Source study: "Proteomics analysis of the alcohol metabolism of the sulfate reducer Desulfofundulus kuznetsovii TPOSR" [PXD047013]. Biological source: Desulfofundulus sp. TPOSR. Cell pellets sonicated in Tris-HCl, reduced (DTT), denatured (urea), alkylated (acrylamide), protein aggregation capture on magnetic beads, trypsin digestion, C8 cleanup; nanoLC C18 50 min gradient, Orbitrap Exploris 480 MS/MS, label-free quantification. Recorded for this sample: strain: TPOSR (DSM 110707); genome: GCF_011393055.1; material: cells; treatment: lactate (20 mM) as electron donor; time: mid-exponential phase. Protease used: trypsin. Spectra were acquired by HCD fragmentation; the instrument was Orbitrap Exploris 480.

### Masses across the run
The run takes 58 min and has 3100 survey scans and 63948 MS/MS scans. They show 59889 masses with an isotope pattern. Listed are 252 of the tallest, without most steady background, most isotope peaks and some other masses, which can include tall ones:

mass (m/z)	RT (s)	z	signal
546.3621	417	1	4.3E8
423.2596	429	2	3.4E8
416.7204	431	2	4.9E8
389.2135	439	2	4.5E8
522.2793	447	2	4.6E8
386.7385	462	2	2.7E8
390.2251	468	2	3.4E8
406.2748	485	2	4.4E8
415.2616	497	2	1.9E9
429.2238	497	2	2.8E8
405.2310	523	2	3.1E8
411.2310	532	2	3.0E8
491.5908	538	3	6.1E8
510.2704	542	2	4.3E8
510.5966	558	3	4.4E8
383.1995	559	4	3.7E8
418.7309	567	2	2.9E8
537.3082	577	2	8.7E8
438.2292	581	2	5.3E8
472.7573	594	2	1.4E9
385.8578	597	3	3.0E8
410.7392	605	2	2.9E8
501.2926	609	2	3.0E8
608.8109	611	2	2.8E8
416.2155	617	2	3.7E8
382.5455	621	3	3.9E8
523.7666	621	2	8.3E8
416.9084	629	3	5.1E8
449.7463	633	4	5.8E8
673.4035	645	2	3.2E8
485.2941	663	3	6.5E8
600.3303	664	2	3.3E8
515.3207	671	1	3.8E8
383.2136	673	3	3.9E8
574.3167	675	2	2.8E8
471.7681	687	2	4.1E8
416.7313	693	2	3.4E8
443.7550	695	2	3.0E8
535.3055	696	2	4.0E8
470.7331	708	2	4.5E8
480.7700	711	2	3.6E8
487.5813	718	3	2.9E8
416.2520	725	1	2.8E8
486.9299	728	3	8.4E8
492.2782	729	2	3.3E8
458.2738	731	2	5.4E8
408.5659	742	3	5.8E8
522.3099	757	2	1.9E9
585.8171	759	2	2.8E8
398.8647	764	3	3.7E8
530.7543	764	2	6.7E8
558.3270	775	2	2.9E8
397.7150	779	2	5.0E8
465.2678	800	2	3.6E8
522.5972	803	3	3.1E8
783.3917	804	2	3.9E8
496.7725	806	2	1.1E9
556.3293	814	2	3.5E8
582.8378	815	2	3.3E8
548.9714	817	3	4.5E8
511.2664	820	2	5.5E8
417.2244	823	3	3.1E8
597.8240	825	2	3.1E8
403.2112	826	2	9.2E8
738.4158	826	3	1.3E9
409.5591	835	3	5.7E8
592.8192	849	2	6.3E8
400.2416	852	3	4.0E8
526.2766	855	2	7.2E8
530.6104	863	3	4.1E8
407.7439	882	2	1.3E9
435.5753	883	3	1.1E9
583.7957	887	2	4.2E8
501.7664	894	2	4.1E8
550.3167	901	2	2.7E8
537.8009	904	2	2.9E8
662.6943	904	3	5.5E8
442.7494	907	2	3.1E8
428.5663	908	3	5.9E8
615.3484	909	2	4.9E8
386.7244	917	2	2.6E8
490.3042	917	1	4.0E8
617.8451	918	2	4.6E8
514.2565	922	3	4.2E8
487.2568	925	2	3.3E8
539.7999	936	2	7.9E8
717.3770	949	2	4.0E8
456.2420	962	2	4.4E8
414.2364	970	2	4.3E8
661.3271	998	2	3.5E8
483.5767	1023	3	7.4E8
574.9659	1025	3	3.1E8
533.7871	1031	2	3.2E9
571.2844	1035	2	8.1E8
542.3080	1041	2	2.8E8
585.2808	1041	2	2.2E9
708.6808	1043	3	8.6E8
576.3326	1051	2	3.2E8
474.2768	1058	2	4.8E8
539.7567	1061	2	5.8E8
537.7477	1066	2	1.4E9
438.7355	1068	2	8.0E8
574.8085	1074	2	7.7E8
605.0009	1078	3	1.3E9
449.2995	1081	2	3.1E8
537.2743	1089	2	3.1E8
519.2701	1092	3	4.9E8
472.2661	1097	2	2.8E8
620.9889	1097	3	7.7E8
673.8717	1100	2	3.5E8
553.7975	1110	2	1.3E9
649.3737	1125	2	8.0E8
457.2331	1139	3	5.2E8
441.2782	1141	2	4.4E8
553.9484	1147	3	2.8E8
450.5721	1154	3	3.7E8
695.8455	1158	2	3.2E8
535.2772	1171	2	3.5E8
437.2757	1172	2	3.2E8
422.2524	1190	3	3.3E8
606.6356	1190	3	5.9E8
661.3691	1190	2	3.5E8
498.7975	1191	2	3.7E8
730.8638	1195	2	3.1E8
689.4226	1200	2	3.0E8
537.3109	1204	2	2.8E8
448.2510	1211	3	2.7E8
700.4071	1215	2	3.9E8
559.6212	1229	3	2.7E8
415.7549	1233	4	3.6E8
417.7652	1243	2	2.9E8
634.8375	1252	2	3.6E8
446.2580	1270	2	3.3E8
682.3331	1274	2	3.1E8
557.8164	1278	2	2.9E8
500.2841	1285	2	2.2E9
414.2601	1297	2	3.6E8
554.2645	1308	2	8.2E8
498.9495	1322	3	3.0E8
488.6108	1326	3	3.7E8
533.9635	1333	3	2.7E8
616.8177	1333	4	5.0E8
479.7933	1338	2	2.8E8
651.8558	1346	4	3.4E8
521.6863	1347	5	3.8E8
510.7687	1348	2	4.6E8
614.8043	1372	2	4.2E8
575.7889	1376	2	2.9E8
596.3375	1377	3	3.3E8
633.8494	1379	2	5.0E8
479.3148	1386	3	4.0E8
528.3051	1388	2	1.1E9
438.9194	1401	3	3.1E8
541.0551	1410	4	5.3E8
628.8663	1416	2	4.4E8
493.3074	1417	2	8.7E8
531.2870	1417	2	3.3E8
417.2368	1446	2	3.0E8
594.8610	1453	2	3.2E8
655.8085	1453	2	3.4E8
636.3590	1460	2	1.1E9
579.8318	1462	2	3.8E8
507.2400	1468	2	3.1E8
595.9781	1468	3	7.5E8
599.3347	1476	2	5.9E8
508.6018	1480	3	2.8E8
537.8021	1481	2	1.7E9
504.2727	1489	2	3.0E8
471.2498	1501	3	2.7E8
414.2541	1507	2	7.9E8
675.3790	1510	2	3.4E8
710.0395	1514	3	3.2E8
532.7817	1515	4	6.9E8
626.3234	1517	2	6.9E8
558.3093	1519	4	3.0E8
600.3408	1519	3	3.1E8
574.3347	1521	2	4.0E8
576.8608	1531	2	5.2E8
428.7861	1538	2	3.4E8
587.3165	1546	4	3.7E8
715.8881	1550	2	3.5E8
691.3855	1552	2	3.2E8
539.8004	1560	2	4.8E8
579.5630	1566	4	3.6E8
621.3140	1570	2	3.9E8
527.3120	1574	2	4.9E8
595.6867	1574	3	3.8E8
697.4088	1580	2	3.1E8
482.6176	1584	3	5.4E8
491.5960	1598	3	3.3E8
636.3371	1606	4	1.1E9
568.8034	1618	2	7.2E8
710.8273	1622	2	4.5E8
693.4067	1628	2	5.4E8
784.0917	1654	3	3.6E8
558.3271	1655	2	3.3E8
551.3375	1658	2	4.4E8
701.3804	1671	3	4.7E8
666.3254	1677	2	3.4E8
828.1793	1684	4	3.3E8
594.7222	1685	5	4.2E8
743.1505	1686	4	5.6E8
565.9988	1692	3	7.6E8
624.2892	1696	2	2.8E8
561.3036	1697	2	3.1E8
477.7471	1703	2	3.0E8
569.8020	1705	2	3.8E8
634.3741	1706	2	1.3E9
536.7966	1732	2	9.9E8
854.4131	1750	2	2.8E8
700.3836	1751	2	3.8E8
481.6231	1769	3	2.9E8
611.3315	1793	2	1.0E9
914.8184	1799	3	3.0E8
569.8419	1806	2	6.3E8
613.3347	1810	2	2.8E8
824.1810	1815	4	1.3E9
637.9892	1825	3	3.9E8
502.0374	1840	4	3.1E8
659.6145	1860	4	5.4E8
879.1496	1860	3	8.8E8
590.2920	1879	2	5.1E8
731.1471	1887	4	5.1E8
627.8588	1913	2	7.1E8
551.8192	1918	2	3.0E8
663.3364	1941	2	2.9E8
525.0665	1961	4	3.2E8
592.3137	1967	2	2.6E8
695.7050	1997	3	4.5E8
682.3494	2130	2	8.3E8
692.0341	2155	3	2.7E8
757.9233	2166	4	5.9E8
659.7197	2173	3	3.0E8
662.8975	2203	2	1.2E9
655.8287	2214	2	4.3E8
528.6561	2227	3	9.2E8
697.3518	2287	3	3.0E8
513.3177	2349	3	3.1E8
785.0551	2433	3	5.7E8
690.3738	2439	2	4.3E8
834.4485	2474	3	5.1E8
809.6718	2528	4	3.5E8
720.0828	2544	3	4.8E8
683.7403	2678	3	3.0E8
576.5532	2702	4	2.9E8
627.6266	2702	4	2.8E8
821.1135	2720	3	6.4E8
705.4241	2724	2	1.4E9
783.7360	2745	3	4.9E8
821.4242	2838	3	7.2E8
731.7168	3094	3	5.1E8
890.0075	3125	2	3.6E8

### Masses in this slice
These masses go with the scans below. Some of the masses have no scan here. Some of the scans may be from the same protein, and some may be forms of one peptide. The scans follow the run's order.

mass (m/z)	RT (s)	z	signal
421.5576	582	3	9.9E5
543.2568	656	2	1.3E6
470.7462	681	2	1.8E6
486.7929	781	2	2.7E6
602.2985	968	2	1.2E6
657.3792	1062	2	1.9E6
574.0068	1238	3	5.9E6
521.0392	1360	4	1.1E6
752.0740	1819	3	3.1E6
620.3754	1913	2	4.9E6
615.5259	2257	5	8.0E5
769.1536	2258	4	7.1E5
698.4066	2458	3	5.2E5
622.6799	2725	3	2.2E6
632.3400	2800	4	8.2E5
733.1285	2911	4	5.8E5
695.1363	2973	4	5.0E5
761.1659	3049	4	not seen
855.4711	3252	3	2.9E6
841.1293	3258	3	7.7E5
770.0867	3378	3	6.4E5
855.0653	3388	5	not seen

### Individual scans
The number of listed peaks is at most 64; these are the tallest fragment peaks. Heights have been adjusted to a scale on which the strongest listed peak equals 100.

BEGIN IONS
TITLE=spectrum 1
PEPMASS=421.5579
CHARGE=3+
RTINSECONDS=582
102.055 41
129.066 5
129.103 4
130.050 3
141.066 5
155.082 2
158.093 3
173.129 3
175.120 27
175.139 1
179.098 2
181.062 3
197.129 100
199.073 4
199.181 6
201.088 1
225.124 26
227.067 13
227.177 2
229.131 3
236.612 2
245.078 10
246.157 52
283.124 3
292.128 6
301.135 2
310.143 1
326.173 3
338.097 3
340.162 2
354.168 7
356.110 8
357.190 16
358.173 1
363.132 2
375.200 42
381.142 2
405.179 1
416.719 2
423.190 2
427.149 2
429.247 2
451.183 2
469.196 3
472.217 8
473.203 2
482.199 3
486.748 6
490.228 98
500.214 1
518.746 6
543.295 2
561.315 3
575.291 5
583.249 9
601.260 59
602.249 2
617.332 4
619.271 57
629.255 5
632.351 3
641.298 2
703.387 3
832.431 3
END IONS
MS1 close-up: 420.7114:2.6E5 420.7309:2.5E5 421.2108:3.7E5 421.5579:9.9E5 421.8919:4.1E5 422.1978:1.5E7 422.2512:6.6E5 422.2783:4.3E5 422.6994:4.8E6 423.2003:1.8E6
Ions assigned: {"175.120": "y1", "561.315": "y5", "632.351": "y6", "703.387": "y7", "832.431": "y8", "416.719": "y8++", "518.746": "y10++", "575.291": "y11++", "227.177": "b2", "158.093": "y1-NH3", "486.748": "y10-CH4SO++", "199.181": "a2", "102.055": "imm. E"}
Proposed peptides: {"ILGM[Oxidation]EAAGKNSR": 0.99}
From: Elongation factor G (SAMN02745219_00901, A0A1M6DGA6, Desulfofundulus thermosubterraneus)

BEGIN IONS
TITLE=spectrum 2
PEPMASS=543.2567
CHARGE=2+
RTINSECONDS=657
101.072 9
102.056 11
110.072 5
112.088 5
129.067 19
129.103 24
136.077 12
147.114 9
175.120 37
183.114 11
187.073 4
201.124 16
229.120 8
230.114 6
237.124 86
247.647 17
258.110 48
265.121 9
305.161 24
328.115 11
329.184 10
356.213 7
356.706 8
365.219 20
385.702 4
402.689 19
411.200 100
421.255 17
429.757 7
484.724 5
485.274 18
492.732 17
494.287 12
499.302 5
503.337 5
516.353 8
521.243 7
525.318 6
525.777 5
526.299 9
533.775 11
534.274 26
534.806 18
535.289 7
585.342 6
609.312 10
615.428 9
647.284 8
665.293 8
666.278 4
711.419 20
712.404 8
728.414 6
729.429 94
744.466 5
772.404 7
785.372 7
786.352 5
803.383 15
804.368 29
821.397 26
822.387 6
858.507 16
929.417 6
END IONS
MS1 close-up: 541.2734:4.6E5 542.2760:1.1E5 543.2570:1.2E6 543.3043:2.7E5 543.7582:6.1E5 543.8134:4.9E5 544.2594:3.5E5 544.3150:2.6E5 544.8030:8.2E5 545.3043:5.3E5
Ions assigned: {"175.120": "y1", "494.287": "y3", "609.312": "y4", "305.161": "y4++", "821.397": "y6", "411.200": "y6++", "492.732": "y7++", "265.121": "b2", "803.383": "y6-H2O", "804.368": "y6-NH3", "402.689": "y6-NH3++", "237.124": "a2", "328.115": "int(PDD)", "647.284": "int(PDDYR)", "112.088": "imm. R-NH3", "136.077": "imm. Y"}
Proposed peptides: {"TYPDDYRR": 0.90}
From: L-seryl-tRNA(Sec) selenium transferase (selA, A0A1M6J5Z7, Desulfofundulus thermosubterraneus)

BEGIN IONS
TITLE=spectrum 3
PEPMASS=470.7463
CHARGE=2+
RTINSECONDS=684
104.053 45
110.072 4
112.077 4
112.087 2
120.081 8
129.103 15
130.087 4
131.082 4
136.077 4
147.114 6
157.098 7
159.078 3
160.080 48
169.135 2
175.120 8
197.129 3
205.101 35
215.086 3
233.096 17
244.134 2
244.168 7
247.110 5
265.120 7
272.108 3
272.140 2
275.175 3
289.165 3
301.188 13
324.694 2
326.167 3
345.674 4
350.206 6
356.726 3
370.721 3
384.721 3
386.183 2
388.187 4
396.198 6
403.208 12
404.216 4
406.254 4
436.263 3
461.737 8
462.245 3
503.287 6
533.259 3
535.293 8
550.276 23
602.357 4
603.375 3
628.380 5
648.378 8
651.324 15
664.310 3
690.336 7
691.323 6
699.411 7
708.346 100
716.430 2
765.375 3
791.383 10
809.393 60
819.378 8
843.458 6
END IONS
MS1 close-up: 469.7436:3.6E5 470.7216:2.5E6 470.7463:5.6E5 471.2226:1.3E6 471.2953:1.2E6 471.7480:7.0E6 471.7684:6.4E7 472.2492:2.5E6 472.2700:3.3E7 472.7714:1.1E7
Ions assigned: {"147.114": "y1", "406.254": "y3", "535.293": "y4", "648.378": "y5", "324.694": "y5++", "129.103": "y1-H2O", "130.087": "y1-NH3", "388.187": "b3-H2O", "265.120": "a2", "461.737": "precursor-H2O++", "104.053": "imm. M", "136.077": "imm. Y"}
Proposed peptides: {"EYIEKMK": 0.55}
From: L-seryl-tRNA(Sec) selenium transferase (selA, A0A1M6J5Z7, Desulfofundulus thermosubterraneus), if the peptide is right

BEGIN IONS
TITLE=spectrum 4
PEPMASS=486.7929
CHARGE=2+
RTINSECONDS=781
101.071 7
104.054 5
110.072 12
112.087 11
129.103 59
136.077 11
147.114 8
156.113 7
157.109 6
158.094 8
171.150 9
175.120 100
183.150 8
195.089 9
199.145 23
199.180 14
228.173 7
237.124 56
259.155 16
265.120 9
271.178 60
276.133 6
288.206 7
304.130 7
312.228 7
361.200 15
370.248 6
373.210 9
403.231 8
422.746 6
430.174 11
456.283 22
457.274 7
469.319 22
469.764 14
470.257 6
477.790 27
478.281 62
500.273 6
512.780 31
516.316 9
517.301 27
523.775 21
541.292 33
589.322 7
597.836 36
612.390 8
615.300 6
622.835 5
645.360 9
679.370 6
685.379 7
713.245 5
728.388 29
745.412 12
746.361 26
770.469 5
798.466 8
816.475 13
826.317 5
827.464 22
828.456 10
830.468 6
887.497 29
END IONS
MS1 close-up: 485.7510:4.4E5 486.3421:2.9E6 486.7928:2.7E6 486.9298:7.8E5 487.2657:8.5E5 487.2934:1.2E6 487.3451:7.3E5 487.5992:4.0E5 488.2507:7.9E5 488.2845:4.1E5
Ions assigned: {"175.120": "y1", "361.200": "y2", "517.301": "y3", "745.412": "y5", "373.210": "y5++", "422.746": "y6++", "228.173": "b2", "456.283": "b4", "612.390": "b5", "798.466": "b6", "157.109": "y1-H2O", "158.094": "y1-NH3", "500.273": "y3-NH3", "615.300": "y4-NH3", "728.388": "y5-NH3", "770.469": "a6", "477.790": "precursor-H2O++", "478.281": "precursor-NH3++", "112.087": "imm. R-NH3"}
Proposed peptides: {"KVLDRWR": 0.95}
From: L-seryl-tRNA(Sec) selenium transferase (selA, A0A1M6J5Z7, Desulfofundulus thermosubterraneus)
Probably co-isolated: TYIGHGGKEIVER, 3+, precursor 486.93. Ions: b2 265.120, y3 403.231, y4 516.316, y5 645.360, y8 887.497

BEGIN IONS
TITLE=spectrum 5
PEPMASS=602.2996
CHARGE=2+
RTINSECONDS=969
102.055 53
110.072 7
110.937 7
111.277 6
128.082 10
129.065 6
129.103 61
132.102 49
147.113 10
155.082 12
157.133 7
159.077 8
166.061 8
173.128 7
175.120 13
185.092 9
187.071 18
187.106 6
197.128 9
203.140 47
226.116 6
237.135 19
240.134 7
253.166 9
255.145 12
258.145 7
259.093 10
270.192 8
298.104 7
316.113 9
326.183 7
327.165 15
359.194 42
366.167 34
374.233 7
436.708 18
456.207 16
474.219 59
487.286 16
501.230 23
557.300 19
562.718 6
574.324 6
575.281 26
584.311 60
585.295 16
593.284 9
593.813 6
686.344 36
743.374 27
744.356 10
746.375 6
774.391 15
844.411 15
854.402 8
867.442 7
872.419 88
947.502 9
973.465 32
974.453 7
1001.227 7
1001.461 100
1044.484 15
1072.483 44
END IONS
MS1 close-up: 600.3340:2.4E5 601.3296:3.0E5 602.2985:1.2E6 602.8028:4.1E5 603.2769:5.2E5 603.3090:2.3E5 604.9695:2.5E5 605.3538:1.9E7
Ions assigned: {"132.102": "y1", "203.140": "y2", "270.192": "b2", "557.300": "b5", "686.344": "b6", "743.374": "b7", "872.419": "b8", "436.708": "b8++", "1001.461": "b9", "501.230": "b9++", "1072.483": "b10", "253.166": "b2-NH3", "854.402": "b8-H2O", "844.411": "a8", "593.284": "precursor-H2O++", "298.104": "int(GEE-H2O)", "316.113": "int(GEE)", "102.055": "imm. E"}
Proposed peptides: {"IRTGEEGEEAL": 0.99}
From: Nitrogen regulatory protein P-II family (SAMN02745219_02193, A0A1M6I2D4, Desulfofundulus thermosubterraneus)

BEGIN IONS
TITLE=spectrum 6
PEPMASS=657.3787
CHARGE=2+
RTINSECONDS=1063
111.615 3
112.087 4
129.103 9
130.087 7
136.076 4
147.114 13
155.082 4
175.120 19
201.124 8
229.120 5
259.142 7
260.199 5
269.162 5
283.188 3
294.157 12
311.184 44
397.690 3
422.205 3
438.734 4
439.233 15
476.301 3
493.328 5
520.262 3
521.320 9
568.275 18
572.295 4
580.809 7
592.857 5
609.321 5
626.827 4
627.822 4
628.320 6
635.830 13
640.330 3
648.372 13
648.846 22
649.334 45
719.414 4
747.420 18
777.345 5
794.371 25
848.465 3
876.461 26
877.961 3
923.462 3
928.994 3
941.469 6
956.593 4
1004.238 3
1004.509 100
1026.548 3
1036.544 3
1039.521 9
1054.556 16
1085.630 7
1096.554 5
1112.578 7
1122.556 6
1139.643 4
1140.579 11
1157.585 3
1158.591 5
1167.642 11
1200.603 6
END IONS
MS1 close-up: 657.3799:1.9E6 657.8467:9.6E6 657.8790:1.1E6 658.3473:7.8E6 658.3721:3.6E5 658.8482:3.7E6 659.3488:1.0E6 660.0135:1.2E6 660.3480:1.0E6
Ions assigned: {"147.114": "y1", "260.199": "y2", "956.593": "y8", "1085.630": "y9", "592.857": "y10++", "229.120": "b2", "941.469": "b8", "1054.556": "b9", "1167.642": "b10", "129.103": "y1-H2O", "130.087": "y1-NH3", "923.462": "b8-H2O", "1036.544": "b9-H2O", "201.124": "a2", "1139.643": "a10", "648.372": "precursor-H2O++", "112.087": "imm. R-NH3"}
Proposed peptides: {"EVEAVREQLIK": 0.90}
From: Looped-hinge helix DNA binding domain-containing protein, AbrB family (SAMN02745219_02088, A0A1M6HR69, Desulfofundulus thermosubterraneus)

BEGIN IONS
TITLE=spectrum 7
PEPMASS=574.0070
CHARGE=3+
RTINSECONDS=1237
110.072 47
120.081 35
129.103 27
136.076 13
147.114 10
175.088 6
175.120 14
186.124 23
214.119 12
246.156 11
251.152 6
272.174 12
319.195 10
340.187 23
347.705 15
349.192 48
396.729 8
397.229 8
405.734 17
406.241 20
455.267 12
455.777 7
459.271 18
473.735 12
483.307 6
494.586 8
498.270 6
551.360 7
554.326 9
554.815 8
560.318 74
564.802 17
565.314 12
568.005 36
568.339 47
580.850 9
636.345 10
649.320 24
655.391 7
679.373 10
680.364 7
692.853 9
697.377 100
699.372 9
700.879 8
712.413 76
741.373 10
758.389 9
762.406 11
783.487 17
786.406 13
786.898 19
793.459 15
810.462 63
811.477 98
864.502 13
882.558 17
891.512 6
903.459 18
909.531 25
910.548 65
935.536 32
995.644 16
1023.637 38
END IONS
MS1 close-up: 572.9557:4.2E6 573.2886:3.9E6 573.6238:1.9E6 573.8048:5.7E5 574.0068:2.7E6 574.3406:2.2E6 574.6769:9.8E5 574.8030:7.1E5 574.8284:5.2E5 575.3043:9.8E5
Ions assigned: {"175.120": "y1", "459.271": "y4", "560.318": "y5", "697.377": "y6", "349.192": "y6++", "810.462": "y7", "405.734": "y7++", "909.531": "y8", "455.267": "y8++", "483.307": "b4", "655.391": "b6", "712.413": "b7", "811.477": "b8", "406.241": "b8++", "910.548": "b9", "455.777": "b9++", "1023.637": "b10", "580.850": "b11++", "679.373": "y6-H2O", "340.187": "y6-H2O++", "396.729": "y7-H2O++", "891.512": "y8-H2O", "319.195": "b6-H2O++", "347.705": "b7-H2O++", "783.487": "a8", "882.558": "a9", "995.644": "a10", "568.005": "precursor-H2O+++", "251.152": "int(LH)", "110.072": "imm. H", "568.339": "precursor-H2O+++ iso1"}
Proposed peptides: {"RVINATGVVLHTNLGR": 0.99}
From: L-seryl-tRNA(Sec) selenium transferase (selA, A0A1M6J5Z7, Desulfofundulus thermosubterraneus)

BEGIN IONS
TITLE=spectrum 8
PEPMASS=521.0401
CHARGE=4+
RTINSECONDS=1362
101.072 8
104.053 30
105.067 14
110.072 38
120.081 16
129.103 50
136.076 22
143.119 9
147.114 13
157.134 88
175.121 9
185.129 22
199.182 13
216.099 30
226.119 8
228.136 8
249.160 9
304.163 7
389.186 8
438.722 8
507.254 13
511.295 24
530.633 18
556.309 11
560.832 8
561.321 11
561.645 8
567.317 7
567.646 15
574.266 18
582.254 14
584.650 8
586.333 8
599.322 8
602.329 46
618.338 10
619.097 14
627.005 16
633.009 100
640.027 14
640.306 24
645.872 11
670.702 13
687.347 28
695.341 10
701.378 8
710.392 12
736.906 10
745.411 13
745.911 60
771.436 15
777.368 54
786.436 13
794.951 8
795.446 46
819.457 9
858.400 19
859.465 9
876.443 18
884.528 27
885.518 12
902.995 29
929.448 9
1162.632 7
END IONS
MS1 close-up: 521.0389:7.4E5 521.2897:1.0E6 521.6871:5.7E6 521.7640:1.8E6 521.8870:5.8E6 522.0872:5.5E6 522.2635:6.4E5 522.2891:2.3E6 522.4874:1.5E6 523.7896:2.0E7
Ions assigned: {"175.121": "y1", "640.306": "y5", "777.368": "y6", "389.186": "y6++", "876.443": "y7", "438.722": "y7++", "507.254": "y8++", "599.322": "y15+++", "633.009": "y16+++", "670.702": "y17+++", "185.129": "b2", "157.134": "a2", "110.072": "imm. H", "136.076": "imm. Y"}
Proposed peptides: {"AITDRTALLLHVHTSNYR": 0.90}
From: L-seryl-tRNA(Sec) selenium transferase (selA, A0A1M6J5Z7, Desulfofundulus thermosubterraneus)

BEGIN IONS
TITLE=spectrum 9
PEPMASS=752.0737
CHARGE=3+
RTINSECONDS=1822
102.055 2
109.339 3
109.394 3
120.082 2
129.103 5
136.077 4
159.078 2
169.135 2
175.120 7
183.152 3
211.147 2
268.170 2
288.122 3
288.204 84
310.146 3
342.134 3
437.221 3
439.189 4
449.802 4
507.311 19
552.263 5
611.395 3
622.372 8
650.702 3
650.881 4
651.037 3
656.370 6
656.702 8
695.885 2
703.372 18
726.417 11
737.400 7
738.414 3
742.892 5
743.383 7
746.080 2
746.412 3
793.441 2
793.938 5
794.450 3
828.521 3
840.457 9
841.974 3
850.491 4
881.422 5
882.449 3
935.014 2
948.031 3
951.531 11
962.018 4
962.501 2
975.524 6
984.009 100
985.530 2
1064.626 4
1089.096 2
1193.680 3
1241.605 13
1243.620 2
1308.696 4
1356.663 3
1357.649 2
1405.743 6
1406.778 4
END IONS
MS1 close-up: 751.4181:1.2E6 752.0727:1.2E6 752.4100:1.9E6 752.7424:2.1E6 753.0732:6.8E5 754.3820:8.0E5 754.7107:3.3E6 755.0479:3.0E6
Ions assigned: {"175.120": "y1", "288.204": "y2", "449.802": "y7++", "507.311": "y8++", "656.370": "y17+++", "159.078": "b2", "288.122": "b3", "1241.605": "b12", "984.009": "b18++", "611.395": "y5-H2O", "841.974": "y14-NH3++", "975.524": "y17-NH3++", "881.422": "b9-H2O", "746.080": "precursor-H2O+++", "746.412": "precursor-NH3+++", "102.055": "imm. E", "656.702": "y17+++ iso1"}
Proposed peptides: {"TGEPAVMGRVQDDRLILDIR": 0.90}
From: L-seryl-tRNA(Sec) selenium transferase (selA, A0A1M6J5Z7, Desulfofundulus thermosubterraneus)

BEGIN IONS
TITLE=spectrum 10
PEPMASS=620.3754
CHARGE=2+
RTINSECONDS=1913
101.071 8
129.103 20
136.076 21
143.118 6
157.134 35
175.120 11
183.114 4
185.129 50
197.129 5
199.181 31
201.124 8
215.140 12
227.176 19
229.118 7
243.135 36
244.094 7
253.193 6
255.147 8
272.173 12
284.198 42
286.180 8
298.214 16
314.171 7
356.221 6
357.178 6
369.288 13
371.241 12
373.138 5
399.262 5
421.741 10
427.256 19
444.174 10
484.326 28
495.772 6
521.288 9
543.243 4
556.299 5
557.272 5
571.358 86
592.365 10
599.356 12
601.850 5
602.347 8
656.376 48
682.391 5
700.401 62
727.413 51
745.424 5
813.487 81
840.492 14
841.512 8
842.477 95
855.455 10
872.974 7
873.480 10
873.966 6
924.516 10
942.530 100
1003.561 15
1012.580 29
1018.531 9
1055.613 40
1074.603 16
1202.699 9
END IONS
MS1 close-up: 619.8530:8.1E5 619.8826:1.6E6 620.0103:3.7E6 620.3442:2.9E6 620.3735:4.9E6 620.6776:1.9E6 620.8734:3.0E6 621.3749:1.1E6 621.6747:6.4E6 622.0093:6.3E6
Ions assigned: {"175.120": "y1", "571.358": "y5", "286.180": "y5++", "700.401": "y6", "813.487": "y7", "942.530": "y8", "1055.613": "y9", "185.129": "b2", "298.214": "b3", "427.256": "b4", "682.391": "y6-H2O", "924.516": "y8-H2O", "157.134": "a2", "399.262": "a4", "183.114": "int(IS-H2O)", "197.129": "int(PV)", "199.181": "int(LI-CO)", "201.124": "int(IS)", "215.140": "int(IE-CO)", "227.176": "int(LI)", "243.135": "int(IE)", "356.221": "int(LIE)"}
Proposed peptides: {"ALIEIEPVISR": 0.90}
From: L-seryl-tRNA(Sec) selenium transferase (selA, A0A1M6J5Z7, Desulfofundulus thermosubterraneus)
Probably co-isolated: IDQEAVKAYIAGDIVPR, 3+, precursor 620.01. Ions: b2 229.118, y2 272.173, b3 357.178, y3 371.241, y4 484.326, y5 599.356, y6 656.376, y7 727.413, y8 840.492, b8 855.455, y9 1003.561, b9 1018.531, y10 1074.603, y11 1202.699

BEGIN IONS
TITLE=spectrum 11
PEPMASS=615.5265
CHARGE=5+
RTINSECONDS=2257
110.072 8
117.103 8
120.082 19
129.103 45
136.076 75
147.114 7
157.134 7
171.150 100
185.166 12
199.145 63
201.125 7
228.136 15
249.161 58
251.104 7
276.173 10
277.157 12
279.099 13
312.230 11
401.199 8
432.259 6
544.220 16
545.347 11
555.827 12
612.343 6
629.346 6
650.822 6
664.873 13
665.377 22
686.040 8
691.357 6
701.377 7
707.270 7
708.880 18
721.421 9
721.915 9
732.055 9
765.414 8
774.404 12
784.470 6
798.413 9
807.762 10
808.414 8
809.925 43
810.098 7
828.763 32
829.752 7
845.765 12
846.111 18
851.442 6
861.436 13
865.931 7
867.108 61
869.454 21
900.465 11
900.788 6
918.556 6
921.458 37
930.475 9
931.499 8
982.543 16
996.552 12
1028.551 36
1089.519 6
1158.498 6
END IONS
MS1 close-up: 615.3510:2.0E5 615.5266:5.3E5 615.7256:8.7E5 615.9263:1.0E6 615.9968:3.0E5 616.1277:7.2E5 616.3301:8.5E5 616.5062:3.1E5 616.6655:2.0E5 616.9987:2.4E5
Ions assigned: {"147.114": "y1", "798.413": "y7", "869.454": "y8", "982.543": "y9", "555.827": "y10++", "629.346": "y11++", "664.873": "y12++", "721.421": "y13++", "930.475": "y17++", "1028.551": "y19++", "686.040": "y19+++", "828.763": "y23+++", "867.108": "y24+++", "921.458": "y25+++", "199.145": "b2", "312.230": "b3", "129.103": "y1-H2O", "851.442": "y8-H2O", "996.552": "y19-CH4SO++", "171.150": "a2", "249.161": "int(LY-CO)", "251.104": "int(YD-CO)", "276.173": "int(FK)", "277.157": "int(LY)", "279.099": "int(YD)", "110.072": "imm. H", "120.082": "imm. F", "136.076": "imm. Y"}
Proposed peptides: {"VVLYDGSFHPVDSSELAFKIAASM[Oxidation]AFKK": 0.90}
From: Elongation factor G (SAMN02745219_00901, A0A1M6DGA6, Desulfofundulus thermosubterraneus)

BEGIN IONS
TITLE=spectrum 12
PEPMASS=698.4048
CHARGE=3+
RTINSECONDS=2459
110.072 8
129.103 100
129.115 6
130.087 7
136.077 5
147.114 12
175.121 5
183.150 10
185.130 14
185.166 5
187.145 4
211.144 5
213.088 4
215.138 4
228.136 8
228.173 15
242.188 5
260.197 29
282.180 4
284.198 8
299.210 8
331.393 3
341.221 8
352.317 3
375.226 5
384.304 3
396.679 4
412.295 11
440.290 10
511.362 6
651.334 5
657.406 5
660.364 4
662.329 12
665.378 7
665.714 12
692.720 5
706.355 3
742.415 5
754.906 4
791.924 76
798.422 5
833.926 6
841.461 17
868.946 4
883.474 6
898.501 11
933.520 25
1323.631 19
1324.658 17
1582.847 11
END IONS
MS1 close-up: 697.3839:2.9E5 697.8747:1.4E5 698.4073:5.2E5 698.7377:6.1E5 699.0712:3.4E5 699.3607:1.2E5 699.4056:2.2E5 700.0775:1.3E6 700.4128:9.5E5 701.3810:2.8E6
Ions assigned: {"147.114": "y1", "260.197": "y2", "375.226": "y3", "651.334": "y10++", "1582.847": "y13", "791.924": "y13++", "841.461": "y14++", "933.520": "y16++", "665.378": "y17+++", "228.173": "b2", "299.210": "b3", "412.295": "b4", "511.362": "b5", "129.103": "y1-H2O", "130.087": "y1-NH3", "242.188": "y2-H2O", "211.144": "b2-NH3", "282.180": "b3-NH3", "185.130": "int(AL)", "284.198": "int(ALV)", "129.115": "imm. R", "136.077": "imm. Y", "665.714": "y17+++ iso1"}
Proposed peptides: {"VKALVPLAEMYRYAIDLK": 0.90}
From: Elongation factor G (SAMN02745219_00901, A0A1M6DGA6, Desulfofundulus thermosubterraneus)

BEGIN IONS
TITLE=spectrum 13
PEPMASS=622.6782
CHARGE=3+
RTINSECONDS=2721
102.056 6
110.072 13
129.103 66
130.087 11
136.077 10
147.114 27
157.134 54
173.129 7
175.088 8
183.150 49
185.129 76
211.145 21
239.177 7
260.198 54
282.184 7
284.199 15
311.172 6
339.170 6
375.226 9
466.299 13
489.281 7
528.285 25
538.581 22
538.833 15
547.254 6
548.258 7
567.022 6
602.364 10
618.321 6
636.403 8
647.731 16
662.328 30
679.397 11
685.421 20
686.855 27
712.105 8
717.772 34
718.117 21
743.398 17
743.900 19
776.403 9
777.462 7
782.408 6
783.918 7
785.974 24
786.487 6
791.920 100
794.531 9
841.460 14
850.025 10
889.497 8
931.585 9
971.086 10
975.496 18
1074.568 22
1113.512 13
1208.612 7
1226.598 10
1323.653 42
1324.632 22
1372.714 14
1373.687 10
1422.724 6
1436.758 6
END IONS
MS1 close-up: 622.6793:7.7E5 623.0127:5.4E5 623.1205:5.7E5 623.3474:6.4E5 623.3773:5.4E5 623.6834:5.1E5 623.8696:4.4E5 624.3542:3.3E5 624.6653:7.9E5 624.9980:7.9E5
Against scan 12, this peptide measures about 227.18 Da lighter. Recurring here: scan 12's y1, y2, y3, y13++ and y14++.
Ions assigned: {"147.114": "y1", "260.198": "y2", "375.226": "y3", "1372.714": "y11", "686.855": "y11++", "743.398": "y12++", "791.920": "y13++", "528.285": "y13+++", "841.460": "y14++", "185.129": "b2", "284.199": "b3", "129.103": "y1-H2O", "130.087": "y1-NH3", "157.134": "a2", "282.184": "int(PLA)", "102.056": "imm. E", "136.077": "imm. Y", "743.900": "y12++ iso1"}
Proposed peptides: {"ALVPLAEMYRYAIDLK": 0.90}
From: Elongation factor G (SAMN02745219_00901, A0A1M6DGA6, Desulfofundulus thermosubterraneus)

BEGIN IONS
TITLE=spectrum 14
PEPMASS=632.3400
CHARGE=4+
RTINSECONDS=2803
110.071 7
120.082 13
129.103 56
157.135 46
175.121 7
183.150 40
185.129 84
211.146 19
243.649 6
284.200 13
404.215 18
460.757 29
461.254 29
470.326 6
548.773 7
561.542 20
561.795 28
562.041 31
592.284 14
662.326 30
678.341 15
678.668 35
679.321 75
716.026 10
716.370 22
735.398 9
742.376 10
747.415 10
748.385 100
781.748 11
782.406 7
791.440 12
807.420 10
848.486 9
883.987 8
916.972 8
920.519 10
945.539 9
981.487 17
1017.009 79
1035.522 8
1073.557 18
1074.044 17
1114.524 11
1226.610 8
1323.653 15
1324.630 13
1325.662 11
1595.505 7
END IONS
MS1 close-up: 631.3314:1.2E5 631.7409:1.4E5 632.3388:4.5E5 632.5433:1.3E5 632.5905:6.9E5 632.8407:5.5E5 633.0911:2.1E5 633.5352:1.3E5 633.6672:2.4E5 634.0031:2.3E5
Compared with scan 13, the neutral mass is about 660.32 Da heavier. Recurring here: scan 13's b2 and b3. Moved by the same mass, divided by the ion's charge: scan 13's y1 to 807.420 (y7 here), y2 to 920.519 (y8 here), y3 to 1035.522 (y9 here), y11++ to 1017.009 (y17++ here), y12++ to 1073.557 (y18++ here).
Ions assigned: {"175.121": "y1", "461.254": "y4", "592.284": "y5", "679.321": "y6", "807.420": "y7", "404.215": "y7++", "920.519": "y8", "460.757": "y8++", "1035.522": "y9", "916.972": "y15++", "981.487": "y16++", "1017.009": "y17++", "678.341": "y17+++", "1073.557": "y18++", "716.026": "y18+++", "748.385": "y19+++", "561.542": "y19++++", "185.129": "b2", "284.200": "b3", "157.135": "a2", "183.150": "int(PL-CO)", "211.146": "int(PL)", "561.795": "y19++++ iso1", "562.041": "y19++++ iso2"}
Proposed peptides: {"ALVPLAEMYRYAIDLKSMTQGR": 0.99}
From: Elongation factor G (SAMN02745219_00901, A0A1M6DGA6, Desulfofundulus thermosubterraneus)

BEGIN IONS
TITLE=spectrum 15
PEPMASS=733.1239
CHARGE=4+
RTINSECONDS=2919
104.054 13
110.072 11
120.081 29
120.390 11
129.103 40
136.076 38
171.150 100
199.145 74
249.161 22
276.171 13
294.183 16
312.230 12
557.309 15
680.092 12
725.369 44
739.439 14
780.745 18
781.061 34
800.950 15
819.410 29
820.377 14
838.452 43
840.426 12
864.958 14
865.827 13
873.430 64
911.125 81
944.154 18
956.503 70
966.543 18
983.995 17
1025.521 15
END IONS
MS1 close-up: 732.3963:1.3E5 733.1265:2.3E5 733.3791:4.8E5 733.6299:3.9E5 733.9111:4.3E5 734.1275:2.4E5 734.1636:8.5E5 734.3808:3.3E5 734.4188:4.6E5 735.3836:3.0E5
Relative to scan 11, this peptide measures about 144.13 Da lighter. The peaks in common include scan 11's b2 and b3. Shifted by that mass, divided by the ion's charge: that scan's y19++ to 956.503 (y18++ here).
Ions assigned: {"294.183": "y2", "725.369": "y7", "838.452": "y8", "966.543": "y9", "557.309": "y10++", "956.503": "y18++", "911.125": "y25+++", "944.154": "y26+++", "199.145": "b2", "312.230": "b3", "873.430": "b16++", "129.103": "y1-H2O", "276.171": "y2-H2O", "171.150": "a2", "104.054": "imm. M", "110.072": "imm. H", "120.081": "imm. F", "136.076": "imm. Y"}
Proposed peptides: {"VVLYDGSFHPVDSSELAFKIAASMAFK": 0.90}
From: Elongation factor G (SAMN02745219_00901, A0A1M6DGA6, Desulfofundulus thermosubterraneus)

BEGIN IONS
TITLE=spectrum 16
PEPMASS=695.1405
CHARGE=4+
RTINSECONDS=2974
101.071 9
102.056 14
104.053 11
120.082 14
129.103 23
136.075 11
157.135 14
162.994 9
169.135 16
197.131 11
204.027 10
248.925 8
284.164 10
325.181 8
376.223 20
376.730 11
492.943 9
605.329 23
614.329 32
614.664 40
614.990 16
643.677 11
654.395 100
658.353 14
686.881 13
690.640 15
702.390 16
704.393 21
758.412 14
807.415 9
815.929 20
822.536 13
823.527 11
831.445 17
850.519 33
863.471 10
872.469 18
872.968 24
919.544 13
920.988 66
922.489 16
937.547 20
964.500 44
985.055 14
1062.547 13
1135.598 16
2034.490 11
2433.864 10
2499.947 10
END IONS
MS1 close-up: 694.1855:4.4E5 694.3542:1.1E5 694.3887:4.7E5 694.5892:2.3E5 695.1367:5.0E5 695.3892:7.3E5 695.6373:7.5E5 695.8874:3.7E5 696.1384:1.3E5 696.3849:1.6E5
Ions assigned: {"702.390": "y6", "831.445": "y7", "658.353": "y11++", "758.412": "y13++", "815.929": "y14++", "872.469": "y15++", "920.988": "y16++", "614.329": "y16+++", "964.500": "y17++", "1062.547": "y19++", "654.395": "b6", "376.223": "b7++", "850.519": "b8", "937.547": "b9", "129.103": "y1-H2O", "807.415": "y14-NH3++", "863.471": "y15-H2O++", "919.544": "b9-H2O", "690.640": "precursor-H2O++++", "169.135": "int(PV-CO)", "197.131": "int(PV)", "284.164": "int(PVS)", "101.071": "imm. Q", "102.056": "imm. E", "614.664": "y16+++ iso1", "872.968": "y15++ iso1"}
Proposed peptides: {"GRVVLEPVSPLDSLLEELEAEARQK": 0.90}
From: Looped-hinge helix DNA binding domain-containing protein, AbrB family (SAMN02745219_02088, A0A1M6HR69, Desulfofundulus thermosubterraneus)

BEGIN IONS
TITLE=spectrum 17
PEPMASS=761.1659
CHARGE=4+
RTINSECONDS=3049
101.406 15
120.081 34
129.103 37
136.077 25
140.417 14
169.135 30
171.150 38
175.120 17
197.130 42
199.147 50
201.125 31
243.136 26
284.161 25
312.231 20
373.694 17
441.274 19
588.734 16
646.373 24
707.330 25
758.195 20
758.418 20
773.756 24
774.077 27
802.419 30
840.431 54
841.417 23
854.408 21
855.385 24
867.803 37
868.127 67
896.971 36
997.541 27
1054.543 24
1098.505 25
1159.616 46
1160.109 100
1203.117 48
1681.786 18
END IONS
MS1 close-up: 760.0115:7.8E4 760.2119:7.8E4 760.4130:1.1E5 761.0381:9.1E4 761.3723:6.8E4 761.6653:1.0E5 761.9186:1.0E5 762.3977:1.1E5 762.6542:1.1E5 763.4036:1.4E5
Ions assigned: {"175.120": "y1", "840.431": "y14++", "896.971": "y15++", "1054.543": "y18++", "1159.616": "y20++", "1203.117": "y21++", "802.419": "y21+++", "867.803": "y23+++", "199.147": "b2", "312.231": "b3", "441.274": "b4", "171.150": "a2", "284.161": "int(PVS)", "136.077": "imm. Y", "1160.109": "y20++ iso1"}
Proposed peptides: {"VVLEPVSPLDSLLEELEAEARQKGYTR": 0.90}
From: Looped-hinge helix DNA binding domain-containing protein, AbrB family (SAMN02745219_02088, A0A1M6HR69, Desulfofundulus thermosubterraneus)

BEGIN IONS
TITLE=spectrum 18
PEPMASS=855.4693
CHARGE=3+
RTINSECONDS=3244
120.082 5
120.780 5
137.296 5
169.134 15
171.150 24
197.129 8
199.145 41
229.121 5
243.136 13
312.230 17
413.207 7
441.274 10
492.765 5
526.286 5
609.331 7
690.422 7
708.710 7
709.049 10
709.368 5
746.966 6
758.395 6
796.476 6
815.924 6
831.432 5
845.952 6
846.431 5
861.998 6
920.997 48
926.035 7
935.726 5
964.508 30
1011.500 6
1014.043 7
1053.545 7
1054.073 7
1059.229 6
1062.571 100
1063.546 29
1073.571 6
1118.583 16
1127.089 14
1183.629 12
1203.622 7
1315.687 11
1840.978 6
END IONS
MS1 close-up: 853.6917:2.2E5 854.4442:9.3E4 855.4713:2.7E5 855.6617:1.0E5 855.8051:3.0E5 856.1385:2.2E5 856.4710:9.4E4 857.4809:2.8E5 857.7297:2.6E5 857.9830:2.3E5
Relative to scan 16, the neutral mass is about 213.15 Da lighter. Shared peaks include scan 16's y7, y14++, y16++, y17++ and y19++.
Ions assigned: {"831.432": "y7", "1073.571": "y9", "1315.687": "y11", "815.924": "y14++", "1840.978": "y16", "920.997": "y16++", "964.508": "y17++", "1014.043": "y18++", "1062.571": "y19++", "1127.089": "y20++", "1183.629": "y21++", "199.145": "b2", "312.230": "b3", "441.274": "b4", "1118.583": "y20-NH3++", "171.150": "a2", "169.134": "int(PV-CO)", "197.129": "int(PV)", "229.121": "int(LD)", "243.136": "int(LE)", "413.207": "int(EPVS)", "609.331": "int(PVSPLD)"}
Proposed peptides: {"VVLEPVSPLDSLLEELEAEARQK": 0.99}
From: Looped-hinge helix DNA binding domain-containing protein, AbrB family (SAMN02745219_02088, A0A1M6HR69, Desulfofundulus thermosubterraneus)

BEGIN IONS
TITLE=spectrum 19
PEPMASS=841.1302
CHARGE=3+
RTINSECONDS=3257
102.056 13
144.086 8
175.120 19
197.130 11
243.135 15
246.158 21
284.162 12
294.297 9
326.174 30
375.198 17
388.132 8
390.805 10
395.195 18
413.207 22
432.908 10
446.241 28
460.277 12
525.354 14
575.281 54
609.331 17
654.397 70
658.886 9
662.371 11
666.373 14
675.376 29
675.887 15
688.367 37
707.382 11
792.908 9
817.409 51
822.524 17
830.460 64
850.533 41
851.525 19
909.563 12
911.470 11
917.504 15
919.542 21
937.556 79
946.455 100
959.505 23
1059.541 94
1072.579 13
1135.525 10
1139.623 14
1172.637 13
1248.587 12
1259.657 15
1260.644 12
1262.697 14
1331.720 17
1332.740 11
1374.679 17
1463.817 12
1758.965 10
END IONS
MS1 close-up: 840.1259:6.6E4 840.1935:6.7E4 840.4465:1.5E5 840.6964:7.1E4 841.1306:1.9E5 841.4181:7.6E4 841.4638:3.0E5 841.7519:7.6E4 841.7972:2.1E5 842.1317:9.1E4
Relative to scan 16, this peptide measures about 256.16 Da lighter. Shared peaks include that scan's b6, b8 and b9. Moved by the same mass, divided by the ion's charge: that scan's y7 to 575.281 (y5 here), y16++ to 792.908 (y14++ here).
Ions assigned: {"175.120": "y1", "246.158": "y2", "375.198": "y3", "446.241": "y4", "575.281": "y5", "688.367": "y6", "817.409": "y7", "946.455": "y8", "1059.541": "y9", "1172.637": "y10", "1259.657": "y11", "1374.679": "y12", "792.908": "y14++", "525.354": "b5", "654.397": "b6", "850.533": "b8", "937.556": "b9", "675.376": "b13++", "917.504": "b17++", "919.542": "b9-H2O", "460.277": "b9-H2O++", "1331.720": "b13-H2O", "1332.740": "b13-NH3", "666.373": "b13-H2O++", "822.524": "a8", "909.563": "a9", "197.130": "int(PV)", "243.135": "int(LE)", "284.162": "int(PVS)", "326.174": "int(EPV)", "413.207": "int(EPVS)", "609.331": "int(PVSPLD)", "102.056": "imm. E"}
Proposed peptides: {"GRVVLEPVSPLDSLLEELEAEAR": 0.90}
From: Looped-hinge helix DNA binding domain-containing protein, AbrB family (SAMN02745219_02088, A0A1M6HR69, Desulfofundulus thermosubterraneus)

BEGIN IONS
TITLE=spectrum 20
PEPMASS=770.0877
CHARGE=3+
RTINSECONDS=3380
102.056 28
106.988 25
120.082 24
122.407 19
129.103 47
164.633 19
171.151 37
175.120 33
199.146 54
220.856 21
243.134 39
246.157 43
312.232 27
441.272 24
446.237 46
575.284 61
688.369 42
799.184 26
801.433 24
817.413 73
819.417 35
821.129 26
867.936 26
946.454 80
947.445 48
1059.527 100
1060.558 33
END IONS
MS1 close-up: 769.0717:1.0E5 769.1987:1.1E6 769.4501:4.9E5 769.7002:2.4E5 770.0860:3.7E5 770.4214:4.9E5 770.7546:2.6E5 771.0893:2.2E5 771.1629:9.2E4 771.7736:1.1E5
Against scan 19, the neutral mass is about 213.13 Da lighter. Recurring here: that scan's y1, y2, y4, y5, y6, y7, y8 and y9. Moved by the same mass: scan 19's b5 to 312.232 (b3 here), b6 to 441.272 (b4 here).
Ions assigned: {"175.120": "y1", "246.157": "y2", "446.237": "y4", "575.284": "y5", "688.369": "y6", "817.413": "y7", "946.454": "y8", "1059.527": "y9", "199.146": "b2", "312.232": "b3", "441.272": "b4", "171.151": "a2", "243.134": "int(LE)", "102.056": "imm. E"}
Proposed peptides: {"VVLEPVSPLDSLLEELEAEAR": 0.99}
From: Looped-hinge helix DNA binding domain-containing protein, AbrB family (SAMN02745219_02088, A0A1M6HR69, Desulfofundulus thermosubterraneus)

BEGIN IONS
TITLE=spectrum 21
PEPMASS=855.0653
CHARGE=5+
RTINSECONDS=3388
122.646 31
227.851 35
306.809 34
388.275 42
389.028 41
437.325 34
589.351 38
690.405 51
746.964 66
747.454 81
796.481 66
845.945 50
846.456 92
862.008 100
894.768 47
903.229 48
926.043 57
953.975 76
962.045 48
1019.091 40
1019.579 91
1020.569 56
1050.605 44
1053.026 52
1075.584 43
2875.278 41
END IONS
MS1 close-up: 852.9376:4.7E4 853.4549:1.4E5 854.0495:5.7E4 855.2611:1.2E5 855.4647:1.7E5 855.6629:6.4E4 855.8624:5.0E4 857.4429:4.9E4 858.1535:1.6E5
Ions assigned: no ion series assigned
Proposed peptides: no reliable match

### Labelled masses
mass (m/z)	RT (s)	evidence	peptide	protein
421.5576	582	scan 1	ILGM[Oxidation]EAAGKNSR	Elongation factor G (A0A1M6DGA6)
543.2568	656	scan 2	TYPDDYRR	selA
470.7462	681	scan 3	EYIEKMK (uncertain)	selA, if the peptide is right
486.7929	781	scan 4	KVLDRWR	selA
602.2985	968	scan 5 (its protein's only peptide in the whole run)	IRTGEEGEEAL	Nitrogen regulatory protein P-II family (A0A1M6I2D4) (rests on one peptide)
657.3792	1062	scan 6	EVEAVREQLIK	Looped-hinge helix DNA binding domain-containing protein, AbrB family (A0A1M6HR69)
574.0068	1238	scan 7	RVINATGVVLHTNLGR	selA
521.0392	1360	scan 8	AITDRTALLLHVHTSNYR	selA
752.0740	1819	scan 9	TGEPAVMGRVQDDRLILDIR	selA
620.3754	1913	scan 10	ALIEIEPVISR	selA
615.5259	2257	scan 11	VVLYDGSFHPVDSSELAFKIAASM[Oxidation]AFKK	Elongation factor G (A0A1M6DGA6)
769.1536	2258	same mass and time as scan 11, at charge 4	VVLYDGSFHPVDSSELAFKIAASM[Oxidation]AFKK	Elongation factor G (A0A1M6DGA6)
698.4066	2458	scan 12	VKALVPLAEMYRYAIDLK	Elongation factor G (A0A1M6DGA6)
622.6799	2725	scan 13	ALVPLAEMYRYAIDLK	Elongation factor G (A0A1M6DGA6)
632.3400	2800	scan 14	ALVPLAEMYRYAIDLKSMTQGR	Elongation factor G (A0A1M6DGA6)
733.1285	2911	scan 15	VVLYDGSFHPVDSSELAFKIAASMAFK	Elongation factor G (A0A1M6DGA6)
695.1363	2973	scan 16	GRVVLEPVSPLDSLLEELEAEARQK	Looped-hinge helix DNA binding domain-containing protein, AbrB family (A0A1M6HR69)
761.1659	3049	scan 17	VVLEPVSPLDSLLEELEAEARQKGYTR	Looped-hinge helix DNA binding domain-containing protein, AbrB family (A0A1M6HR69)
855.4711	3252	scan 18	VVLEPVSPLDSLLEELEAEARQK	Looped-hinge helix DNA binding domain-containing protein, AbrB family (A0A1M6HR69)
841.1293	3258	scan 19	GRVVLEPVSPLDSLLEELEAEAR	Looped-hinge helix DNA binding domain-containing protein, AbrB family (A0A1M6HR69)
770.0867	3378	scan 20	VVLEPVSPLDSLLEELEAEAR	Looped-hinge helix DNA binding domain-containing protein, AbrB family (A0A1M6HR69)
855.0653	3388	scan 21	no label	-

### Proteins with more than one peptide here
- Scans 1, 11, 12, 13, 14 and 15: 6 peptides of Elongation factor G (SAMN02745219_00901, A0A1M6DGA6, Desulfofundulus thermosubterraneus). These scans cover residues 539-566 and 605-640 of its 673 residues.
- Scans 2, 4, 7, 8, 9 and 10: 6 peptides of L-seryl-tRNA(Sec) selenium transferase (selA, A0A1M6J5Z7, Desulfofundulus thermosubterraneus). These scans cover residues 40-46, 85-100, 209-234, 386-396 and 430-449 of its 475 residues. Scan 3 may belong here too.
- Scans 6, 16, 17, 18, 19 and 20: 6 peptides of Looped-hinge helix DNA binding domain-containing protein, AbrB family (SAMN02745219_02088, A0A1M6HR69, Desulfofundulus thermosubterraneus). These scans cover residues 37-65 and 71-81 of its 88 residues.